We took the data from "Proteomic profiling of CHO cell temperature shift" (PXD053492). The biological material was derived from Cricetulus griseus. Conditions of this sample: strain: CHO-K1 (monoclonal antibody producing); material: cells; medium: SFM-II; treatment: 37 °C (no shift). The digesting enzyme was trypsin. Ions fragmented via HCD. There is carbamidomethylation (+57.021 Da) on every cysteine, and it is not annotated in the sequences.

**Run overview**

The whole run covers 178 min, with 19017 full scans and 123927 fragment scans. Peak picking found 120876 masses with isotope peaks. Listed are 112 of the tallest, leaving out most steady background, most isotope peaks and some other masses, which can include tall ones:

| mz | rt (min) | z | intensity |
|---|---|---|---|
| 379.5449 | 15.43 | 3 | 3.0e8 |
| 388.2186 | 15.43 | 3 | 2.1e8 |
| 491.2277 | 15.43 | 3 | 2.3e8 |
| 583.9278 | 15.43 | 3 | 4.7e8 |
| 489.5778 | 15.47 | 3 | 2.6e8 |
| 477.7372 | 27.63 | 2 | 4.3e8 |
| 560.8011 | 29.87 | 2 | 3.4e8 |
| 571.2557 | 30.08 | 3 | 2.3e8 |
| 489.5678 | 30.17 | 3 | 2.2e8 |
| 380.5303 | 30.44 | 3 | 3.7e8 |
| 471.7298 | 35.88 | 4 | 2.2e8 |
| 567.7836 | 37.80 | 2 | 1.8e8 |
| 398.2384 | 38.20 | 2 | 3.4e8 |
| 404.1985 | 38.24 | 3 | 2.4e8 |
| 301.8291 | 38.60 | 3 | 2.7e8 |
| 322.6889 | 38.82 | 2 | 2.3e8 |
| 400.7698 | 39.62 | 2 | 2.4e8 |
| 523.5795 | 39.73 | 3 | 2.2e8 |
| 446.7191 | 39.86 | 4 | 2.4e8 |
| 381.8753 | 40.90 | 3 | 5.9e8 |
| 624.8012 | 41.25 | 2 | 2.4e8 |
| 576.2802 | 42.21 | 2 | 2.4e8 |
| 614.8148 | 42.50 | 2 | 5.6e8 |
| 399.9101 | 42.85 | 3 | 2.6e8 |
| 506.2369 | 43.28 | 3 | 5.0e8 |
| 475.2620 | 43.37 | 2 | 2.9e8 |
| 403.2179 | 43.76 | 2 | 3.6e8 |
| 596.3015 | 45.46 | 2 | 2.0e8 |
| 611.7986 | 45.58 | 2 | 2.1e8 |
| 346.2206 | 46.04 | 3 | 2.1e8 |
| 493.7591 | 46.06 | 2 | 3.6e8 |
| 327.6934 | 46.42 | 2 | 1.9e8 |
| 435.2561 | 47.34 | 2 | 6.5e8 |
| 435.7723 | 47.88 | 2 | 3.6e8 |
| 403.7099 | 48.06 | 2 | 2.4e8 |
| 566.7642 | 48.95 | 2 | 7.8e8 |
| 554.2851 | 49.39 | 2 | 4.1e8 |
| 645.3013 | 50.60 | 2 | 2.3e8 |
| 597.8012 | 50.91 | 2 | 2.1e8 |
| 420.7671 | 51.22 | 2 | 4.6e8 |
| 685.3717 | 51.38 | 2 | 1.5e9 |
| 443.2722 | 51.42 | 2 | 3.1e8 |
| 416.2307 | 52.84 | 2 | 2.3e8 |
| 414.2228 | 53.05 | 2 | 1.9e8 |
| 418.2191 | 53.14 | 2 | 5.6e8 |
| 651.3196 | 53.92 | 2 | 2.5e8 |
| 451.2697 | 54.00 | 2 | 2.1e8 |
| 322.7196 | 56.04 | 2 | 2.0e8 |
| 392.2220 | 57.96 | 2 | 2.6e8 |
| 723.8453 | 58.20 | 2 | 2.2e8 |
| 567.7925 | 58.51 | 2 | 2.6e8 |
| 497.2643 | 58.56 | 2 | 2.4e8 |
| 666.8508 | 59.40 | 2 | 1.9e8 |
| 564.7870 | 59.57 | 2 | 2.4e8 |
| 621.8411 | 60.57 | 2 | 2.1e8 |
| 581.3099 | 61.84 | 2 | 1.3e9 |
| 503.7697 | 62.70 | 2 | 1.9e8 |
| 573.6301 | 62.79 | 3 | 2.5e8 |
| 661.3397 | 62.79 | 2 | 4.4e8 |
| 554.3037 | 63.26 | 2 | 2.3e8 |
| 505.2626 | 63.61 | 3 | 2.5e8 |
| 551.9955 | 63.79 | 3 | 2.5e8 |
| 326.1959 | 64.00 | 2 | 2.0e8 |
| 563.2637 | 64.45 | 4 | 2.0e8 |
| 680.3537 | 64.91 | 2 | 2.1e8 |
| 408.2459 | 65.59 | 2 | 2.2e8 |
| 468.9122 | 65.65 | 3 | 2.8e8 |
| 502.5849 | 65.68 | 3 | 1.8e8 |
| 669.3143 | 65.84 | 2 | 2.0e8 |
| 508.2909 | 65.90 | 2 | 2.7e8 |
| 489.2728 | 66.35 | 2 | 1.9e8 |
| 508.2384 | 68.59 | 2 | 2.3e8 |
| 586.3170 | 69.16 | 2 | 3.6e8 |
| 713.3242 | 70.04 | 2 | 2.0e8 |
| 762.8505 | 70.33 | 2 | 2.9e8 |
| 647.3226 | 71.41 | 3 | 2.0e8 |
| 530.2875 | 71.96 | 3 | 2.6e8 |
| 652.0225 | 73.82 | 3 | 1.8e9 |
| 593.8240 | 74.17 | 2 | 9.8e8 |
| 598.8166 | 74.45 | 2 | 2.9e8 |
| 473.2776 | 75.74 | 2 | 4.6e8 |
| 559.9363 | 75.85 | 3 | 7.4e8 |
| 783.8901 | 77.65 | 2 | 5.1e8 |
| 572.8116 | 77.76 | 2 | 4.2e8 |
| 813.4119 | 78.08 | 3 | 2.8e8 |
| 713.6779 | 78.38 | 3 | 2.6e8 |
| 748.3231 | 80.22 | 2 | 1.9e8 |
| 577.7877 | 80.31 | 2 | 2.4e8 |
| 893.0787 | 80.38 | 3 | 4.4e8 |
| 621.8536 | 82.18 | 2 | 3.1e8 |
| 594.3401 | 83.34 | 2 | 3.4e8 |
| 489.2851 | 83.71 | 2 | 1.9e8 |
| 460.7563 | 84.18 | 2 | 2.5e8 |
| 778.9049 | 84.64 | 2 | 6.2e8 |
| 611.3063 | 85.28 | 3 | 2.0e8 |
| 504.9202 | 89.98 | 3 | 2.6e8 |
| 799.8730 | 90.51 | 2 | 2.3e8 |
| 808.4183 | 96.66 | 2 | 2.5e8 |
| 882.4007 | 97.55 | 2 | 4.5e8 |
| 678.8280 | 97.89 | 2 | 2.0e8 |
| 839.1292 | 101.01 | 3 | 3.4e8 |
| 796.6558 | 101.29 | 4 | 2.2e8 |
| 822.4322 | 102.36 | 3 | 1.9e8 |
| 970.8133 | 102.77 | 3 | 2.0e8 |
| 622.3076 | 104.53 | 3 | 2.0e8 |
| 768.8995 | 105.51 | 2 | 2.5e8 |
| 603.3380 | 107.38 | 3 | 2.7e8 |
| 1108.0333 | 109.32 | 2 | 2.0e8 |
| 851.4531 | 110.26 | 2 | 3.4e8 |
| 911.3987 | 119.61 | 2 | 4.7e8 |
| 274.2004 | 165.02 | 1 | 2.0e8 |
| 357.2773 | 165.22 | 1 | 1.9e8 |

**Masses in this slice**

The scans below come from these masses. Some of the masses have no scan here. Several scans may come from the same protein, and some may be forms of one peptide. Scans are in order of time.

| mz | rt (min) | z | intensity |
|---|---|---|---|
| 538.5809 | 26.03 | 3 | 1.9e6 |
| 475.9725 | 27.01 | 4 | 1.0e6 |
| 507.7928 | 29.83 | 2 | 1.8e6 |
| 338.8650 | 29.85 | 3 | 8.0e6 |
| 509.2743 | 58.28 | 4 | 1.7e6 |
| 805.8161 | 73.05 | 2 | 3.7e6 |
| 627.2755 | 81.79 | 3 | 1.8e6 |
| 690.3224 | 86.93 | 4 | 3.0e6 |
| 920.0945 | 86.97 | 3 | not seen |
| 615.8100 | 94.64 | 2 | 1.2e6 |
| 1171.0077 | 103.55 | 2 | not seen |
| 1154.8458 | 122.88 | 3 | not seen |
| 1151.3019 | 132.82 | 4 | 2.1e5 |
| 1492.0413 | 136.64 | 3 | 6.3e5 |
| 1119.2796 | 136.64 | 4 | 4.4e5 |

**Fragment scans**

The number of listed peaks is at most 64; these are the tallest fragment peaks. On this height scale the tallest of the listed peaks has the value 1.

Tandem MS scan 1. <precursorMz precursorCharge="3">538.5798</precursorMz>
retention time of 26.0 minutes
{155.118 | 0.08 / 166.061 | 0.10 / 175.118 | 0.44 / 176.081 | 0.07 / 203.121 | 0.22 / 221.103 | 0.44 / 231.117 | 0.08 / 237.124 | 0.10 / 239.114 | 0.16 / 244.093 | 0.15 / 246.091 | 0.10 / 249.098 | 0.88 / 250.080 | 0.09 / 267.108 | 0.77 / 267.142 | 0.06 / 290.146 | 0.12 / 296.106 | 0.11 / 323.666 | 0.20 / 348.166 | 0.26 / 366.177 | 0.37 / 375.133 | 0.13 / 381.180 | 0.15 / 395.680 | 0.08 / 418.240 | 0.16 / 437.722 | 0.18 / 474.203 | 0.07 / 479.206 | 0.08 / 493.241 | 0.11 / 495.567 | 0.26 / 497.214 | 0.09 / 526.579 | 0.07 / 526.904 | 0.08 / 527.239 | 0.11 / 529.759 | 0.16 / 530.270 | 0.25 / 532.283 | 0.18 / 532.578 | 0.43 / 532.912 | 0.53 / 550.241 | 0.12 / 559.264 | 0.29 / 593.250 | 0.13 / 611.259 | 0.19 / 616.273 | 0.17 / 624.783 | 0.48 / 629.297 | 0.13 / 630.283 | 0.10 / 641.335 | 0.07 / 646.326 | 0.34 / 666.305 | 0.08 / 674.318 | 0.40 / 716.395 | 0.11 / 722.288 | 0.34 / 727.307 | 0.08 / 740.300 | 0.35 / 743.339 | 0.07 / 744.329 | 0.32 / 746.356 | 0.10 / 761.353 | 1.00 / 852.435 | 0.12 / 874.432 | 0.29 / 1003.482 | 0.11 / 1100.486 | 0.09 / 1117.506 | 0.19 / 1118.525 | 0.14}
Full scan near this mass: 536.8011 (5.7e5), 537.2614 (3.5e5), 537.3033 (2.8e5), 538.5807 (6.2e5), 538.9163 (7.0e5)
Assignments:
ion	m/z
y1 +R	175.118
y2 +D	290.146
y3 +K	418.240
y4 +N	532.283
y5 +N	646.326
y5++	323.666
y6 +D	761.353
y6++	381.180
y7 +I	874.432
y7++	437.722
y8 +E	1003.482
y9++ +N	559.264
y10++ +M	624.783
y11++ +V	674.318
y12+++ +H	495.567
b2 +EH	267.108
b3 +V	366.177
b4 +M	497.214
b5 +N	611.259
b6 +E	740.300
y5-NH3	629.297
y6-H2O	743.339
y6-NH3	744.329
y8-H2O++	493.241
y9-NH3	1100.486
y10-NH3++	616.273
b2-H2O	249.098
b3-H2O	348.166
b4-H2O	479.206
b5-H2O	593.250
b6-H2O	722.288
a2	239.114
precursor-H2O+++	532.578
int(VM-CO)	203.121
int(VM)	231.117
int(NE)	244.093
int(MN)	246.091
int(MNE)	375.133
int(VMNE)	474.203
precursor-H2O+++ M+1	532.912
Shortlist: {"EHVMNEIDNNKDR": "99%"}
Protein: Nucleobindin 2 (A0A8C2LRY5)

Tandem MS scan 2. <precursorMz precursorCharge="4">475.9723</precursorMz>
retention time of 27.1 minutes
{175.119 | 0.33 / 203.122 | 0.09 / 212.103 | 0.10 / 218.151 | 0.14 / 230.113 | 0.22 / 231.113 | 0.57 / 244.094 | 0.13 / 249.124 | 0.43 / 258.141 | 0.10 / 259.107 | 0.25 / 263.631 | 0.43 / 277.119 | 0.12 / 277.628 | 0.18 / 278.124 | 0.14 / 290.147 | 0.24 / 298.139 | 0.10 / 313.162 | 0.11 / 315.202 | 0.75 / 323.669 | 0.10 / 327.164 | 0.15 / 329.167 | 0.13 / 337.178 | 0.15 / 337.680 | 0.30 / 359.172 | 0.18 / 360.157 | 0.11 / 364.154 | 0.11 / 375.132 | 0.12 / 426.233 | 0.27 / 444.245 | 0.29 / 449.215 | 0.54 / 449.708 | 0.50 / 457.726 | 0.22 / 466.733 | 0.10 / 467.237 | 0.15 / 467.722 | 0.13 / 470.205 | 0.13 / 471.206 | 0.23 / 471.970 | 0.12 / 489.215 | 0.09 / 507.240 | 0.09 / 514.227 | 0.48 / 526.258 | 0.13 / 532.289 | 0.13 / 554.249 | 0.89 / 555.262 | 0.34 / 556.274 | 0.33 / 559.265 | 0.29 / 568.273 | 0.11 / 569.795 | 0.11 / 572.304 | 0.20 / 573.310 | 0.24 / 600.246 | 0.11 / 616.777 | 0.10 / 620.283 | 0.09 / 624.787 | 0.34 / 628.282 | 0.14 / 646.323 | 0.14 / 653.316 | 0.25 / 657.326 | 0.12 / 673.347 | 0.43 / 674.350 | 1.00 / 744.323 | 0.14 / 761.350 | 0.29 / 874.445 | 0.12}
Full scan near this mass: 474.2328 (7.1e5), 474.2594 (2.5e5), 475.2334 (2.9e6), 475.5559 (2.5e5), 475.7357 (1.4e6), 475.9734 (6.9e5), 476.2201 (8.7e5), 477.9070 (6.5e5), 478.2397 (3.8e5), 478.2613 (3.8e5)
Against scan 1, this peptide measures about 287.14 Da heavier. Recurring here: that scan's y2, y4, y5, y5++, y6, y7, y9++ and y10++. Moved by the same mass: scan 1's b2 to 554.249 (b4 here), b3 to 653.316 (b5 here).
Assignments:
ion	m/z
y1 +R	175.119
y2 +D	290.147
y4 +NK	532.289
y5 +N	646.323
y5++	323.669
y6 +D	761.350
y7 +I	874.445
y9++ +NE	559.265
y10++ +M	624.787
b4	554.249
b4++	277.628
b5 +V	653.316
b5++	327.164
b7++ +MN	449.708
b8++ +E	514.227
b10++ +ID	628.282
y6-NH3	744.323
a4	526.258
int(MNE)	375.132
Shortlist: {"MREHVMNEIDNNKDR": "99%"}
Protein: Nucleobindin 2 (A0A8C2LRY5)

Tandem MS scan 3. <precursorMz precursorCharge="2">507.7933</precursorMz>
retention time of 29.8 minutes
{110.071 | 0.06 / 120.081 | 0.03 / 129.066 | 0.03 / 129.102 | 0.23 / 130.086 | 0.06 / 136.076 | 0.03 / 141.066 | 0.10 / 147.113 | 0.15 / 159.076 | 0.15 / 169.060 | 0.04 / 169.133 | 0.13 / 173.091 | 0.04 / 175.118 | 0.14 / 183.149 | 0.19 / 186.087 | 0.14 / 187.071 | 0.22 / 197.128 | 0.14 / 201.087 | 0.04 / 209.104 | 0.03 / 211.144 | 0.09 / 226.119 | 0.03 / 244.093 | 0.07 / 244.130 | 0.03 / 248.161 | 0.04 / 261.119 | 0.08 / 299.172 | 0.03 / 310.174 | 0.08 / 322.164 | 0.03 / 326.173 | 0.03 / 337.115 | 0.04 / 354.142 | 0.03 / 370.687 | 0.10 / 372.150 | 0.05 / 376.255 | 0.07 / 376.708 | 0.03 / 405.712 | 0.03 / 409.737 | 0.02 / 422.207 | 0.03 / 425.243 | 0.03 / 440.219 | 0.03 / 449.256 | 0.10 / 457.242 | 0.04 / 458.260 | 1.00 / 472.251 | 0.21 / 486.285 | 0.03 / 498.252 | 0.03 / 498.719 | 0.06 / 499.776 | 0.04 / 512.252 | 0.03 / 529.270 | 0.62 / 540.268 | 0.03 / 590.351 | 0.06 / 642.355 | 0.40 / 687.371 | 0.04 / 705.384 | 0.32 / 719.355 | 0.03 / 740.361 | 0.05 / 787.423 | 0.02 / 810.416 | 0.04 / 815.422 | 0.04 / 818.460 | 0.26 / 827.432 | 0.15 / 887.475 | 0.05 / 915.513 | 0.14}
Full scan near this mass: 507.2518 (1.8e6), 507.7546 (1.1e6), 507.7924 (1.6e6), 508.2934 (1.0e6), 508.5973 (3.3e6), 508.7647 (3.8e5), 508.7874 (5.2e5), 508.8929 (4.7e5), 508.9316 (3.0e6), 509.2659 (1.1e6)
Assignments:
ion	m/z
y1 +K	147.113
y2 +T	248.161
y3 +K	376.255
y5 +VD	590.351
y6 +D	705.384
y7 +I	818.460
y7++	409.737
y8 +P	915.513
y8++	458.260
b2 +VP	197.128
b4 +ID	425.243
y1-H2O	129.102
y1-NH3	130.086
y6-H2O	687.371
y8-H2O++	449.256
a2	169.133
int(PID)	326.173
int(PIDVD)	540.268
Shortlist: {"VPIDVDKTK": "99%"}
Protein: Nucleobindin 2 (A0A8C2LRY5)

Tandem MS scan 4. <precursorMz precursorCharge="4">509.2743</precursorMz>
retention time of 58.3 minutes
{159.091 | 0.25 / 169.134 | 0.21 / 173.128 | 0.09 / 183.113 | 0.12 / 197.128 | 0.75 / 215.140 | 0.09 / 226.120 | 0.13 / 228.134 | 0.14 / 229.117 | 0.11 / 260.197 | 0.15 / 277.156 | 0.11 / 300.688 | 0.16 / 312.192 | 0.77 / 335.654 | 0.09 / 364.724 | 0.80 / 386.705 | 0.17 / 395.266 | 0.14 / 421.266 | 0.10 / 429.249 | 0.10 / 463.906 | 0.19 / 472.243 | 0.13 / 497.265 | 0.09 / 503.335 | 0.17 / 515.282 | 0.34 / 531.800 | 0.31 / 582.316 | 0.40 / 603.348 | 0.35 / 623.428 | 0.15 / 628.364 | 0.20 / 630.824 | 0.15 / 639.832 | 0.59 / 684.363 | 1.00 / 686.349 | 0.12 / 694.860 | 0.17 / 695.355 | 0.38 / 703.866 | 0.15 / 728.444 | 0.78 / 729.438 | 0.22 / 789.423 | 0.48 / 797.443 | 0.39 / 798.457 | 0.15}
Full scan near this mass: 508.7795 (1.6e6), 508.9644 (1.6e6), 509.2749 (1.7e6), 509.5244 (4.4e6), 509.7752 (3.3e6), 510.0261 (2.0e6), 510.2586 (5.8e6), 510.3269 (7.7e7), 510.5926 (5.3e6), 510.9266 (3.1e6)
Assignments:
ion	m/z
y2 +LK	260.197
y5 +HLL	623.428
y9++	531.800
y10++ +T	582.316
y11++ +D	639.832
y12++ +Q	703.866
b5	515.282
b6 +L	628.364
y7-NH3++	429.249
y11-H2O++	630.824
y12-H2O++	694.860
y12-NH3++	695.355
b2-NH3	183.113
b5-H2O	497.265
Shortlist: {"AKLDSLQDTGMNHHLLLK": "90%"}
Protein: Nucleobindin 2 (A0A8C2LRY5)

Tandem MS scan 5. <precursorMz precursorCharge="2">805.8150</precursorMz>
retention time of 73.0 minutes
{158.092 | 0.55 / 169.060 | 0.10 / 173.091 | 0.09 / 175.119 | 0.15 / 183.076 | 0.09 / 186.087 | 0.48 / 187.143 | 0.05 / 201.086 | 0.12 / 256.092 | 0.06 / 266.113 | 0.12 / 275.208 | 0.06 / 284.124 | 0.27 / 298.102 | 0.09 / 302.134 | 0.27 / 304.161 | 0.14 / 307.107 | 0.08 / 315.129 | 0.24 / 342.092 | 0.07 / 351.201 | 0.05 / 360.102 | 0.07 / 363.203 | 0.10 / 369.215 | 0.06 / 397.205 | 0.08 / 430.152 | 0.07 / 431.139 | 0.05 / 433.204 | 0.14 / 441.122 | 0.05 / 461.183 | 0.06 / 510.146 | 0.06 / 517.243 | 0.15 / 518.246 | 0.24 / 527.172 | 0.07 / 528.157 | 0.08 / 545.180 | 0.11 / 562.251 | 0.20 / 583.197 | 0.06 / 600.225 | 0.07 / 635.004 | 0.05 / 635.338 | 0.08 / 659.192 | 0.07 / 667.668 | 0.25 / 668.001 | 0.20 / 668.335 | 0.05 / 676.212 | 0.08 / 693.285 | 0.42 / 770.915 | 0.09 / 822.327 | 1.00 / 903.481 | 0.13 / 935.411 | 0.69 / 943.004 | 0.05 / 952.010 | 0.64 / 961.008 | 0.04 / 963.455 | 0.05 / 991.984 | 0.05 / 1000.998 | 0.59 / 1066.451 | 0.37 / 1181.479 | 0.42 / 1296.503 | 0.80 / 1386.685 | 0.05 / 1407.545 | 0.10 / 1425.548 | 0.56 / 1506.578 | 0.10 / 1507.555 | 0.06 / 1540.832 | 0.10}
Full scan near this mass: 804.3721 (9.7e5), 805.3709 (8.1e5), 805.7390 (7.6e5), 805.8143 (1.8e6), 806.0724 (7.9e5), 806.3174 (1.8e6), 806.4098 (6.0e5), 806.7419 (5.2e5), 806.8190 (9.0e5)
Assignments:
ion	m/z
y1 +R	175.119
y2 +E	304.161
y3 +E	433.204
y4 +E	562.251
y5 +M	693.285
y6 +E	822.327
y7 +I	935.411
y8 +M	1066.451
y9 +D	1181.479
y10 +D	1296.503
y11 +E	1425.548
b2 +NA	186.087
b3 +E	315.129
b4 +D	430.152
b5 +D	545.180
y11-H2O	1407.545
b2-NH3	169.060
b3-NH3	298.102
b5-H2O	527.172
b5-NH3	528.157
b6-NH3	659.192
a2	158.092
int(AE-CO)	173.091
int(AE-H2O)	183.076
int(AE)	201.086
int(EDD-H2O)	342.092
int(EDD)	360.102
int(AEDD)	431.139
Shortlist: {"NAEDDMIEMEEER": "99%"}
Protein: Nucleobindin 2 (A0A8C2LRY5)

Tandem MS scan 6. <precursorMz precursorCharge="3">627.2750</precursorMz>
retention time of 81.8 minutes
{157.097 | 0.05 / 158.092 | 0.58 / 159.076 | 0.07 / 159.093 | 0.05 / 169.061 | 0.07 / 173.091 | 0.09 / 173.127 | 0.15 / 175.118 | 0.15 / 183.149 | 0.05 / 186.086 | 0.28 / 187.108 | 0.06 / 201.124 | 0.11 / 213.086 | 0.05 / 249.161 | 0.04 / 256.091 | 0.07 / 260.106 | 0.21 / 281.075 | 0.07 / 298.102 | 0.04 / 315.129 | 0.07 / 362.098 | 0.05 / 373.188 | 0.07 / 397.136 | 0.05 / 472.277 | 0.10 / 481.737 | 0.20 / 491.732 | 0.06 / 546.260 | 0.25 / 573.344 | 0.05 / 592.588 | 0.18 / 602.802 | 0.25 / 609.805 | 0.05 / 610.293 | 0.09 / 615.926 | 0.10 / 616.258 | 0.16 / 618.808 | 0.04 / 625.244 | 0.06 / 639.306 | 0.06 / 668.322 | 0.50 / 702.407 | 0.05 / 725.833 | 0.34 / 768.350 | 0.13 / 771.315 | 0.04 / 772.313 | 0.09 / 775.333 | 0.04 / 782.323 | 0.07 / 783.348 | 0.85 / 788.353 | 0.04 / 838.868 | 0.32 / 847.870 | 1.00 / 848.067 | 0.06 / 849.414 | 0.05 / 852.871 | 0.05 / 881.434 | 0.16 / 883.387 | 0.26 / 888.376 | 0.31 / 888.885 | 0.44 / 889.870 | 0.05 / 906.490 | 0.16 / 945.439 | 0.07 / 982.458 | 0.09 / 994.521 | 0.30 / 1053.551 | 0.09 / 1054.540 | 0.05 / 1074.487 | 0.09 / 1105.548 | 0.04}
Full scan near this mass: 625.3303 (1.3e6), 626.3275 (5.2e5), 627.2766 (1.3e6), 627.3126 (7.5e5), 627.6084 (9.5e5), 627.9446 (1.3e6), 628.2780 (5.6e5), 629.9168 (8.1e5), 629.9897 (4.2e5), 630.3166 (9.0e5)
Relative to scan 5, this peptide measures about 269.19 Da heavier. The peaks in common include scan 5's b2, b3 and y1. Moved by the same mass: scan 5's y2 to 573.344 (y4 here).
Assignments:
ion	m/z
y1 +R	175.118
y4 +ERL	573.344
y7++ +MEE	481.737
y8++ +E	546.260
y9++ +I	602.802
y10++ +M	668.322
y11++ +D	725.833
y12++ +D	783.348
y13++ +E	847.870
y14++ +A	883.387
b2 +NA	186.086
b3 +E	315.129
y7-NH3	945.439
y8-NH3	1074.487
y13-H2O++	838.868
b2-NH3	169.061
b3-NH3	298.102
a2	158.092
int(DDM)	362.098
a2 M+1	159.093
Shortlist: {"NAEDDMIEMEEERLR": "99%"}
Protein: Nucleobindin 2 (A0A8C2LRY5)
Likely also present: MQLLETEFSR, charge 2, m/z 627.31; its peaks: b2 260.106, b3 373.188, y5 639.306, y6 768.350, y7 881.434, y8 994.521

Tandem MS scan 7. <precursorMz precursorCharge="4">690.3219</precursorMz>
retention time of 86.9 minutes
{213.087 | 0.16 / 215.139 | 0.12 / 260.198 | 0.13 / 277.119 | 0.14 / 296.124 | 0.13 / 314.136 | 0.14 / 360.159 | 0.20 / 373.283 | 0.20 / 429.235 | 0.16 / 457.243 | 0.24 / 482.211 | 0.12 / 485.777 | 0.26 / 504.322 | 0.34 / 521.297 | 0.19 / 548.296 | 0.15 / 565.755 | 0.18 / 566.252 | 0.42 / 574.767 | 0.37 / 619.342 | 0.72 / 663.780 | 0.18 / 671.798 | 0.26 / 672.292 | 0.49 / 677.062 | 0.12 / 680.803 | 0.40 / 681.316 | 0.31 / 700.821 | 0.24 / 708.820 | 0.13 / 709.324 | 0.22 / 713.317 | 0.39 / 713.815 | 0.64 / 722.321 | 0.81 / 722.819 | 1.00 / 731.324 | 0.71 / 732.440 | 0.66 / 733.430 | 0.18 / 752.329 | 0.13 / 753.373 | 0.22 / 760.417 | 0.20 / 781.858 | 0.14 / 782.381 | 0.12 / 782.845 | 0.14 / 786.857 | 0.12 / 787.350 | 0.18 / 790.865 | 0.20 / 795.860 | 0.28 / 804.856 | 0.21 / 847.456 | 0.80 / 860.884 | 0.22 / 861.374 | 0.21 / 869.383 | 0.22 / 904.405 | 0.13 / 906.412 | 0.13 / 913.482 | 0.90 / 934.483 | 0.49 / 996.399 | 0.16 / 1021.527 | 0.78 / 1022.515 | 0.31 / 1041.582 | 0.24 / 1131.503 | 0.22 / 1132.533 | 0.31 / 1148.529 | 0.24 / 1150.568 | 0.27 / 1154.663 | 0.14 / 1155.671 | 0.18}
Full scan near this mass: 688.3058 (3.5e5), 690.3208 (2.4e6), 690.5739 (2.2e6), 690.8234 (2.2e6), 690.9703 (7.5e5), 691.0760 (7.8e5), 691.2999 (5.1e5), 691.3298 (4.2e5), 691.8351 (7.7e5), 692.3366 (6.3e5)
Assignments:
ion	m/z
y2 +IK	260.198
y3 +L	373.283
y4 +M	504.322
y5 +D	619.342
y6 +L	732.440
y7 +D	847.456
y8 +S	934.483
y9 +S	1021.527
y10 +E	1150.568
b7	906.412
b9 +QN	1148.529
b9++	574.767
b11++ +PD	680.803
b12++ +T	731.324
b13++ +F	804.856
b14++ +E	869.383
b19+++	752.329
y10-H2O	1132.533
b9-NH3	1131.503
b9-H2O++	565.755
b9-NH3++	566.252
b11-H2O++	671.798
b11-NH3++	672.292
b12-H2O++	722.321
b12-NH3++	722.819
b13-H2O++	795.860
b14-NH3++	860.884
b15-NH3++	904.405
int(PD)	213.087
int(FE)	277.119
int(PDT-H2O)	296.124
int(PDT)	314.136
int(LDM)	360.159
Shortlist: {"QFEHLNHQNPDTFESSDLDMLIK": "99%"}
Protein: Nucleobindin 2 (A0A8C2LRY5)

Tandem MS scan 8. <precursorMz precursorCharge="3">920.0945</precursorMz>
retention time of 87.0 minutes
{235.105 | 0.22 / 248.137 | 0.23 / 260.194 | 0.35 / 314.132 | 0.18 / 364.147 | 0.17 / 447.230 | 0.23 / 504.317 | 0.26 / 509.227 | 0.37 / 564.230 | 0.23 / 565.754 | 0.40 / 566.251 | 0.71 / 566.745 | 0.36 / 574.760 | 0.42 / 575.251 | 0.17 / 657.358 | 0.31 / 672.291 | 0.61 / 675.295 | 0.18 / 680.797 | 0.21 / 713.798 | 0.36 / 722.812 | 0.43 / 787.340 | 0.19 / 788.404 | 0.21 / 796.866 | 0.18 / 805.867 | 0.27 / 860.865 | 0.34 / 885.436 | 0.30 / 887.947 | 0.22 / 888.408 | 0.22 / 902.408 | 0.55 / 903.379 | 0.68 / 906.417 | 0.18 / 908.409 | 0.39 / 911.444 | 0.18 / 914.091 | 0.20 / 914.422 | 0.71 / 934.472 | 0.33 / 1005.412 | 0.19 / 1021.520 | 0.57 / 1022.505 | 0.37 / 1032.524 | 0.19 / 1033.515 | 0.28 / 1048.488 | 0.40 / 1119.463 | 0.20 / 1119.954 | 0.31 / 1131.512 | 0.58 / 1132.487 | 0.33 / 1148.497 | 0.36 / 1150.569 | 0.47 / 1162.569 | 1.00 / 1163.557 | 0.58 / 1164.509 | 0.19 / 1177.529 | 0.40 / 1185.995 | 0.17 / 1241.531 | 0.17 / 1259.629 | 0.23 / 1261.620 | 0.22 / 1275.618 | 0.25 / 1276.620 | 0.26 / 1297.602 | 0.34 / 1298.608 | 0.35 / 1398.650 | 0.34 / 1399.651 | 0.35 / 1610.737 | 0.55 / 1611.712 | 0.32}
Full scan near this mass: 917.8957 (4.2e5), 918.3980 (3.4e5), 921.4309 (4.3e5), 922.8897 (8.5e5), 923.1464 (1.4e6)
The same neutral mass as scan 7, at another charge and at about the same time. Recurring here: scan 7's b7, b9++, b11++, y2, y4, y8, y9 and y10.
Assignments:
ion	m/z
y2 +IK	260.194
y4 +ML	504.317
y8	934.472
y9 +S	1021.520
y10 +E	1150.569
y12 +TF	1398.650
y14 +PD	1610.737
y14++	805.867
y20++	1177.529
b7	906.417
b9 +QN	1148.497
b9++	574.760
b11++ +PD	680.797
y14-H2O++	796.866
b7-H2O	888.408
b8-NH3++	509.227
b9-NH3	1131.512
b9-H2O++	565.754
b9-NH3++	566.251
b11-NH3++	672.291
b12-NH3++	722.812
b14-NH3++	860.865
b17-NH3++	1005.412
b19-NH3++	1119.463
b21-NH3++	1241.531
b22-H2O++	1297.602
a2	248.137
precursor-H2O+++	914.091
precursor-NH3+++	914.422
int(PDT)	314.132
int(DTF)	364.147
y12 M+1	1399.651
Shortlist: {"QFEHLNHQNPDTFESSDLDMLIK": "90%"}
Protein: Nucleobindin 2 (A0A8C2LRY5)

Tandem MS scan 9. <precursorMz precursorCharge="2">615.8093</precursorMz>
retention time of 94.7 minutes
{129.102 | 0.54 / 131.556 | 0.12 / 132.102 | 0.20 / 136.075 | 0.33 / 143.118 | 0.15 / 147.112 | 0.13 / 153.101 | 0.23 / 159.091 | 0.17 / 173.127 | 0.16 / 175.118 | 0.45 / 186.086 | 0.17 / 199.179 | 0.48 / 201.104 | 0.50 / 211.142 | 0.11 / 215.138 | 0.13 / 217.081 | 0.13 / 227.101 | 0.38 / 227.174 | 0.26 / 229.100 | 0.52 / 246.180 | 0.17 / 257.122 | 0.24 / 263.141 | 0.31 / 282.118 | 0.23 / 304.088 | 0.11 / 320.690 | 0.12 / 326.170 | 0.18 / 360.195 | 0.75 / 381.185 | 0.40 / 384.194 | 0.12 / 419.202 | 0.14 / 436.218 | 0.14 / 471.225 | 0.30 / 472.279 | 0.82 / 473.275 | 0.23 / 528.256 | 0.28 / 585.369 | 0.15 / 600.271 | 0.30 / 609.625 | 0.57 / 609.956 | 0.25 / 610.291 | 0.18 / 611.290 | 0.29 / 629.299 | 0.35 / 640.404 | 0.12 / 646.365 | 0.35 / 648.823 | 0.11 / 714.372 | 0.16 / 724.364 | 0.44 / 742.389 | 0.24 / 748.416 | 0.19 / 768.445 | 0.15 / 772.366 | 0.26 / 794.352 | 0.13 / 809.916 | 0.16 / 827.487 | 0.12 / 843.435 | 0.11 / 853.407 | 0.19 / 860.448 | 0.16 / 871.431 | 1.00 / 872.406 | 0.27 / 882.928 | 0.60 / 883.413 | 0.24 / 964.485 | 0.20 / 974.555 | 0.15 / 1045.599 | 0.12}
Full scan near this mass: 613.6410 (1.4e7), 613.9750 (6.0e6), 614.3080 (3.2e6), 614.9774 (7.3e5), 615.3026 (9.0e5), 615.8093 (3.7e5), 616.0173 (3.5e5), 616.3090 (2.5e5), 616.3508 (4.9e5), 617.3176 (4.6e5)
Assignments:
ion	m/z
y1 +I	132.102
y2 +M	263.141
y3 +P	360.195
b3 +SGH	282.118
b4 +V	381.185
b5 +F	528.256
b6 +T	629.299
b7 +I	742.389
b8 +E	871.431
b8++	436.218
y4-H2O	471.225
b6-H2O	611.290
b8-H2O	853.407
a8	843.435
Shortlist: {"SGHVFTIEPMI": "99%"}
Protein: Methionine aminopeptidase (Metap1, A0A8C2LI40)

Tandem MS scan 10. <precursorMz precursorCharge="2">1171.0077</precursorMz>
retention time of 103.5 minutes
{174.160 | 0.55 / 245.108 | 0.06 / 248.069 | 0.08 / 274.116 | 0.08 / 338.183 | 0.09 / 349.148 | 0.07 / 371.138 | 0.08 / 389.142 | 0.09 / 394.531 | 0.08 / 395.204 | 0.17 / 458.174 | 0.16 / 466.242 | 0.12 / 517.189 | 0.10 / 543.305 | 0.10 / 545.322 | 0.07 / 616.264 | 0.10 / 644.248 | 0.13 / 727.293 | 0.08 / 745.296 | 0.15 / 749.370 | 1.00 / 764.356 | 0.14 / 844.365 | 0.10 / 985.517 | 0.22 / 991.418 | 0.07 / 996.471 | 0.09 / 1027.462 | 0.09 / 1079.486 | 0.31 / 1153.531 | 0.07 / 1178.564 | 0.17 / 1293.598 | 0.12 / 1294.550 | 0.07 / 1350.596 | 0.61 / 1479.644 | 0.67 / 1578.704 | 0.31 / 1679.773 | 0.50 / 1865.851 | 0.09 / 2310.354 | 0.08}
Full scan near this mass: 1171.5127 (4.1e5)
Assignments:
ion	m/z
y2 +YR	338.183
y3 +G	395.204
y4 +A	466.242
y6 +PW	749.370
y9 +NTD	1079.486
y10 +V	1178.564
y11 +D	1293.598
y12 +G	1350.596
y13 +E	1479.644
y14 +V	1578.704
y15 +T	1679.773
y16 +W	1865.851
b3 +EVC	389.142
b8	991.418
b3-H2O	371.138
b4-H2O	458.174
b5-H2O	644.248
b6-H2O	745.296
b7-H2O	844.365
int(CS)	248.069
Shortlist: {"EVCSWTVEGDVNTDPWAGYR": "99%"}
Protein: Methionine aminopeptidase (Metap1, A0A8C2LI40)

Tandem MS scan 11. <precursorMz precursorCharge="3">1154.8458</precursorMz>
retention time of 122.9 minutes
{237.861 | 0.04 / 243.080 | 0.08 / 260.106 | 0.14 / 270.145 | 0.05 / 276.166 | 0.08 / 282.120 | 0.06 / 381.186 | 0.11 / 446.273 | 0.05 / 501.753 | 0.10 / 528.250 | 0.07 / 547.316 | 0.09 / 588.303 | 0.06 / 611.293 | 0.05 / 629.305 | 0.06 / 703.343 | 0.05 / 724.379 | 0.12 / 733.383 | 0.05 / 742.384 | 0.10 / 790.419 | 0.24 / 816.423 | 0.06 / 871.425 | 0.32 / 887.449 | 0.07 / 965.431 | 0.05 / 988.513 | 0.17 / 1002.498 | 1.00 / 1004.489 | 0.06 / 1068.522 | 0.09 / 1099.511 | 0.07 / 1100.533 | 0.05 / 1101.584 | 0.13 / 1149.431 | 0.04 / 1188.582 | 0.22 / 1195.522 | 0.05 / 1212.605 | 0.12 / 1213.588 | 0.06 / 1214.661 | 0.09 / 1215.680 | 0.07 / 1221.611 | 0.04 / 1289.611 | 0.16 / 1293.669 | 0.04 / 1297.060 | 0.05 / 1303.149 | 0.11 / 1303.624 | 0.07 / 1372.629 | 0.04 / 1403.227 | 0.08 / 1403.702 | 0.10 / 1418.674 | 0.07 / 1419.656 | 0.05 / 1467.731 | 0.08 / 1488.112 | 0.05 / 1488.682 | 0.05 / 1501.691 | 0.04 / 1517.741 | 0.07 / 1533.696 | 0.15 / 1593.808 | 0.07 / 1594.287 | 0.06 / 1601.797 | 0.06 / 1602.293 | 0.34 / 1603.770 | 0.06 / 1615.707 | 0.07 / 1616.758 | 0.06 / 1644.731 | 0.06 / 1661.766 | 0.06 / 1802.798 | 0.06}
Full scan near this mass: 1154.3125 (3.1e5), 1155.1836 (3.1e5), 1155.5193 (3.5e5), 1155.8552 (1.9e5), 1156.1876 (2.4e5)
Against scan 9, the neutral mass is about 2231.91 Da heavier. The peaks in common include scan 9's b3, b4, b5, b6, b7 and b8.
Assignments:
ion	m/z
y2 +TR	276.166
y4 +AV	446.273
y5 +T	547.316
y7 +GW	790.419
y9 +PD	1002.498
y9++	501.753
y10 +W	1188.582
y11 +T	1289.611
y12 +E	1418.674
y13 +D	1533.696
y14 +Q	1661.766
b3 +SGH	282.120
b4 +V	381.186
b5 +F	528.250
b6 +T	629.305
b7 +I	742.384
b8 +E	871.425
b10 +PM	1099.511
b11 +I	1212.605
b12 +C	1372.629
b13 +E	1501.691
b15 +GG	1615.707
b17++ +WQ	965.431
b29++	1644.731
y8-H2O	887.449
b6-H2O	611.293
b7-H2O	724.379
Shortlist: {"SGHVFTIEPMICEGGWQDETWPDGWTAVTR": "99%"}
Protein: Methionine aminopeptidase (Metap1, A0A8C2LI40)

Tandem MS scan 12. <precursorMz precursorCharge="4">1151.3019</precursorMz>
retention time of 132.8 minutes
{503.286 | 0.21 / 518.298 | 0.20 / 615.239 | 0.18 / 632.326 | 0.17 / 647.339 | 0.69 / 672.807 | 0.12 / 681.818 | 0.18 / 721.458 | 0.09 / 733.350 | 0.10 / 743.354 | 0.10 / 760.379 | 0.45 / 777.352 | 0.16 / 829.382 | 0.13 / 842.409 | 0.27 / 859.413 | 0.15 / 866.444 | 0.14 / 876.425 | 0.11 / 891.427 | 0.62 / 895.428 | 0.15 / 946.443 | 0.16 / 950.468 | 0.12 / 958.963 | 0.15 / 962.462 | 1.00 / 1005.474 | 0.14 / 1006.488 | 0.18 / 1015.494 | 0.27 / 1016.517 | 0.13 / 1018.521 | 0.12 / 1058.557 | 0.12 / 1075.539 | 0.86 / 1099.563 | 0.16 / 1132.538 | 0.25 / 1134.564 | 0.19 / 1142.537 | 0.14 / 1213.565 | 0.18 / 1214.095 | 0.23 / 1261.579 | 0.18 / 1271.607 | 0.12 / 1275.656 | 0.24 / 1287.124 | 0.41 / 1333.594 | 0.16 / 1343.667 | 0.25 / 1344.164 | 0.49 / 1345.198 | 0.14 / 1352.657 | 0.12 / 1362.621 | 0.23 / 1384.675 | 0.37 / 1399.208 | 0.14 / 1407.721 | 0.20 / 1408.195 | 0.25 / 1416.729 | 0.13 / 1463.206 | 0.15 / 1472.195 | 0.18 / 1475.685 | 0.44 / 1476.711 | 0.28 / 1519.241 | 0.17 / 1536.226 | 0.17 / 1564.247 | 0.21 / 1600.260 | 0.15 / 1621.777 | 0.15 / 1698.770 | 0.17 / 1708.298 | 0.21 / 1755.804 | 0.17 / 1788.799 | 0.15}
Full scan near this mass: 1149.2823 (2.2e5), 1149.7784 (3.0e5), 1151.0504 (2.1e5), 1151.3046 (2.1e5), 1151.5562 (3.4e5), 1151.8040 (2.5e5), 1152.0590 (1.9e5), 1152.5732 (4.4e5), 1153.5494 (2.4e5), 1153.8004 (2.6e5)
Assignments:
ion	m/z
y4	503.286
y5 +E	632.326
y6 +Q	760.379
y7 +M	891.427
y8 +A	962.462
y9 +I	1075.539
y11 +SI	1275.656
y20++	1213.565
y21++ +F	1287.124
y22++ +L	1343.667
y26++	1564.247
b4	518.298
b5 +E	647.339
b7 +PD	859.413
b8 +S	946.443
b9 +W	1132.538
b10 +E	1261.579
b11 +T	1362.621
b11++	681.818
b12 +L	1475.685
b16++	958.963
b17++ +L	1015.494
y6-NH3	743.354
y24-NH3++	1463.206
b7-NH3	842.409
b11-H2O++	672.807
b17-H2O++	1006.488
b28-H2O++	1698.770
b29-NH3++	1755.804
int(PDSWE)	615.239
y22++ M+1	1344.164
Shortlist: {"KEFLEPDSWETLGQQQLFTEEELKEYESIIAMQENELK": "90%"}
Protein: Nucleobindin 2 (A0A8C2LRY5)

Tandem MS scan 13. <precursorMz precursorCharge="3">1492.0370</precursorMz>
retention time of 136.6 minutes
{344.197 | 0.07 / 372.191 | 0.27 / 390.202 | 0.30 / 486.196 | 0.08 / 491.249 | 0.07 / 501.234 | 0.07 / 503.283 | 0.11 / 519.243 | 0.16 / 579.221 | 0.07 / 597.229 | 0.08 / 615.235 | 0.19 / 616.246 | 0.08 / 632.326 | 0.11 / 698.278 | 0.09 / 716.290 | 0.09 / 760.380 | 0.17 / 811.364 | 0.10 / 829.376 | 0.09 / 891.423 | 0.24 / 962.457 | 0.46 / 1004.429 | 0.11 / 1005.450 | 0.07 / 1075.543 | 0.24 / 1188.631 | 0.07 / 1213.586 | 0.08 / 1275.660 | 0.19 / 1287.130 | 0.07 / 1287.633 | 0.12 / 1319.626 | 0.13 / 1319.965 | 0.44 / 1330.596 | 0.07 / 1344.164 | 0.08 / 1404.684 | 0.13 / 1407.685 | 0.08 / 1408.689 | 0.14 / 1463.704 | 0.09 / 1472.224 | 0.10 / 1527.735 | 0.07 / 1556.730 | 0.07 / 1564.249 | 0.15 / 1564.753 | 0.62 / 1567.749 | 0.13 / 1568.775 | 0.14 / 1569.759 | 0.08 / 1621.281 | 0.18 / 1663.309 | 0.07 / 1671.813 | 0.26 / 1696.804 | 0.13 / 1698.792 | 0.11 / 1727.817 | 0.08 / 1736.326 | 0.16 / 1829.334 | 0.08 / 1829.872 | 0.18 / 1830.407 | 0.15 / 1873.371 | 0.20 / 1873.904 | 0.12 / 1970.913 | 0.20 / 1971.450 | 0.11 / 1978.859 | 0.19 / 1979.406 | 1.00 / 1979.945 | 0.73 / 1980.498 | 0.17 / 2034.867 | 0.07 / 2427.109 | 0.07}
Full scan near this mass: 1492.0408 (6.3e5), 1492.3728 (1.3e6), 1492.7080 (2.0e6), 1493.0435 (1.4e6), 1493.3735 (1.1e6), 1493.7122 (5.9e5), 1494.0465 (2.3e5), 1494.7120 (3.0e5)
Compared with scan 12, this peptide measures about 128.09 Da lighter. Shared peaks include scan 12's y6, y7, y8, y9, y11, y20++, y21++ and y26++. Moved by the same mass: scan 12's b4 to 390.202 (b3 here), b5 to 519.243 (b4 here), b9 to 1004.429 (b8 here).
Assignments:
ion	m/z
y4	503.283
y5 +E	632.326
y6 +Q	760.380
y7 +M	891.423
y8 +A	962.457
y9 +I	1075.543
y10 +I	1188.631
y11 +S	1275.660
y12 +E	1404.684
y13 +Y	1567.749
y14 +E	1696.804
y20++	1213.586
y21++ +F	1287.130
y23++ +QL	1407.685
y26++ +GQQ	1564.249
b3 +EFL	390.202
b4 +E	519.243
b8	1004.429
b3-H2O	372.191
b4-H2O	501.234
a4	491.249
int(PDSW)	486.196
int(PDSWE)	615.235
int(PDSWET)	716.290
y21++ M+1	1287.633
Shortlist: {"EFLEPDSWETLGQQQLFTEEELKEYESIIAMQENELK": "99%"}
Protein: Nucleobindin 2 (A0A8C2LRY5)

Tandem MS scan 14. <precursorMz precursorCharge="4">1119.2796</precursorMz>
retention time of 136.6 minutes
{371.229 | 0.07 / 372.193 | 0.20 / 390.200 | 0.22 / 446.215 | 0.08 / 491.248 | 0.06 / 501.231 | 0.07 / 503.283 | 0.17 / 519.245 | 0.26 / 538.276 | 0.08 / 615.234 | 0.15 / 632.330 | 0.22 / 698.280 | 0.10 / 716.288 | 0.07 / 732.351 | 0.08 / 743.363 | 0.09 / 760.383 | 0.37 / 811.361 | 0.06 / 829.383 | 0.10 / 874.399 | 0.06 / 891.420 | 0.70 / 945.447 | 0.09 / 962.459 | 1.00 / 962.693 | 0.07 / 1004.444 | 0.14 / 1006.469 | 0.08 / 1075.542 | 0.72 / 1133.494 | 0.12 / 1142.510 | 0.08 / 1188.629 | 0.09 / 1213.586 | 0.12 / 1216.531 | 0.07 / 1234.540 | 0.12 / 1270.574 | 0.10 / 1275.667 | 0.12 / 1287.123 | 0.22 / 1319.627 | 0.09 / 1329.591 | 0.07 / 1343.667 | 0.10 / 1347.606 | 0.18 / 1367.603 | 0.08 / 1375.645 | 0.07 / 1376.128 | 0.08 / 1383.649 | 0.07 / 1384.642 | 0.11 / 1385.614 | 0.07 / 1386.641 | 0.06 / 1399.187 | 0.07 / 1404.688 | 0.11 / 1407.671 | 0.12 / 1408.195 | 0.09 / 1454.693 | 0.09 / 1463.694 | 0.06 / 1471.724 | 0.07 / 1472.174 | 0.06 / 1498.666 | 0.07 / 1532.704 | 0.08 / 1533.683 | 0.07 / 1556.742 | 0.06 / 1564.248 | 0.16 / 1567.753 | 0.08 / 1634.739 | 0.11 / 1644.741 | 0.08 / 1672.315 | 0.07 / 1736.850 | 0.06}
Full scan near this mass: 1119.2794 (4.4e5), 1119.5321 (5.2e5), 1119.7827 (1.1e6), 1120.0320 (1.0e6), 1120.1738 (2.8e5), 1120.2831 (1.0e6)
Same neutral mass as scan 13, at another charge and at about the same time. Shared peaks include scan 13's y10, y11, y12, y13, y20++, y21++, y23++ and y26++.
Assignments:
ion	m/z
y4	503.283
y5 +E	632.330
y6 +Q	760.383
y7 +M	891.420
y7++	446.215
y8 +A	962.459
y9 +I	1075.542
y9++	538.276
y10 +I	1188.629
y11 +S	1275.667
y12 +E	1404.688
y13 +Y	1567.753
y20++	1213.586
y21++ +F	1287.123
y22++ +L	1343.667
y23++ +Q	1407.671
y24++ +Q	1471.724
y26++ +GQ	1564.248
b3 +EFL	390.200
b4 +E	519.245
b8	1004.444
b9 +E	1133.494
b10 +T	1234.540
b11 +L	1347.606
b13 +GQ	1532.704
y3-H2O	371.229
y6-NH3	743.363
y7-NH3	874.399
y8-NH3	945.447
y23-NH3++	1399.187
b3-H2O	372.193
b4-H2O	501.231
b10-H2O	1216.531
b11-H2O	1329.591
b12-H2O	1386.641
b27-H2O++	1634.739
a4	491.248
int(PDSWET)	716.288
Shortlist: {"EFLEPDSWETLGQQQLFTEEELKEYESIIAMQENELK": "99%"}
Protein: Nucleobindin 2 (A0A8C2LRY5)

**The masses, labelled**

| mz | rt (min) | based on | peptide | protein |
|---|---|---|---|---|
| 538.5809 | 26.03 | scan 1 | EHVMNEIDNNKDR | Nucleobindin 2 (A0A8C2LRY5) |
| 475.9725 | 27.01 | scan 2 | MREHVMNEIDNNKDR | Nucleobindin 2 (A0A8C2LRY5) |
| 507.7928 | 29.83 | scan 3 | VPIDVDKTK | Nucleobindin 2 (A0A8C2LRY5) |
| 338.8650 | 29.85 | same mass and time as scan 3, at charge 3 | VPIDVDKTK | Nucleobindin 2 (A0A8C2LRY5) |
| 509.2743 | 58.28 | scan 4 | AKLDSLQDTGMNHHLLLK | Nucleobindin 2 (A0A8C2LRY5) |
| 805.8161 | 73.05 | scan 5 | NAEDDMIEMEEER | Nucleobindin 2 (A0A8C2LRY5) |
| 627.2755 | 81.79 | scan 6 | NAEDDMIEMEEERLR | Nucleobindin 2 (A0A8C2LRY5) |
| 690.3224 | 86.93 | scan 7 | QFEHLNHQNPDTFESSDLDMLIK | Nucleobindin 2 (A0A8C2LRY5) |
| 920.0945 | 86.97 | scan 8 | QFEHLNHQNPDTFESSDLDMLIK | Nucleobindin 2 (A0A8C2LRY5) |
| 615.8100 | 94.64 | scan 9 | SGHVFTIEPMI | Metap1 |
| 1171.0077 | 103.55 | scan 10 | EVCSWTVEGDVNTDPWAGYR | Metap1 |
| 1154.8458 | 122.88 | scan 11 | SGHVFTIEPMICEGGWQDETWPDGWTAVTR | Metap1 |
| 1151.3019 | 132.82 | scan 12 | KEFLEPDSWETLGQQQLFTEEELKEYESIIAMQENELK | Nucleobindin 2 (A0A8C2LRY5) |
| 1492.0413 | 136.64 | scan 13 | EFLEPDSWETLGQQQLFTEEELKEYESIIAMQENELK | Nucleobindin 2 (A0A8C2LRY5) |
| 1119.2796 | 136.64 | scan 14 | EFLEPDSWETLGQQQLFTEEELKEYESIIAMQENELK | Nucleobindin 2 (A0A8C2LRY5) |

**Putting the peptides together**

- Scans 1, 2, 3, 4, 5, 6, 7, 8, 12, 13 and 14: 9 peptides of Nucleobindin 2 (A0A8C2LRY5). These scans cover residues 25-33, 120-160, 282-311 and 325-362 of its 420 residues.
- Scans 9, 10 and 11: 3 peptides of Methionine aminopeptidase (Metap1, A0A8C2LI40). These scans cover residues 63-82 and 320-349 of its 386 residues.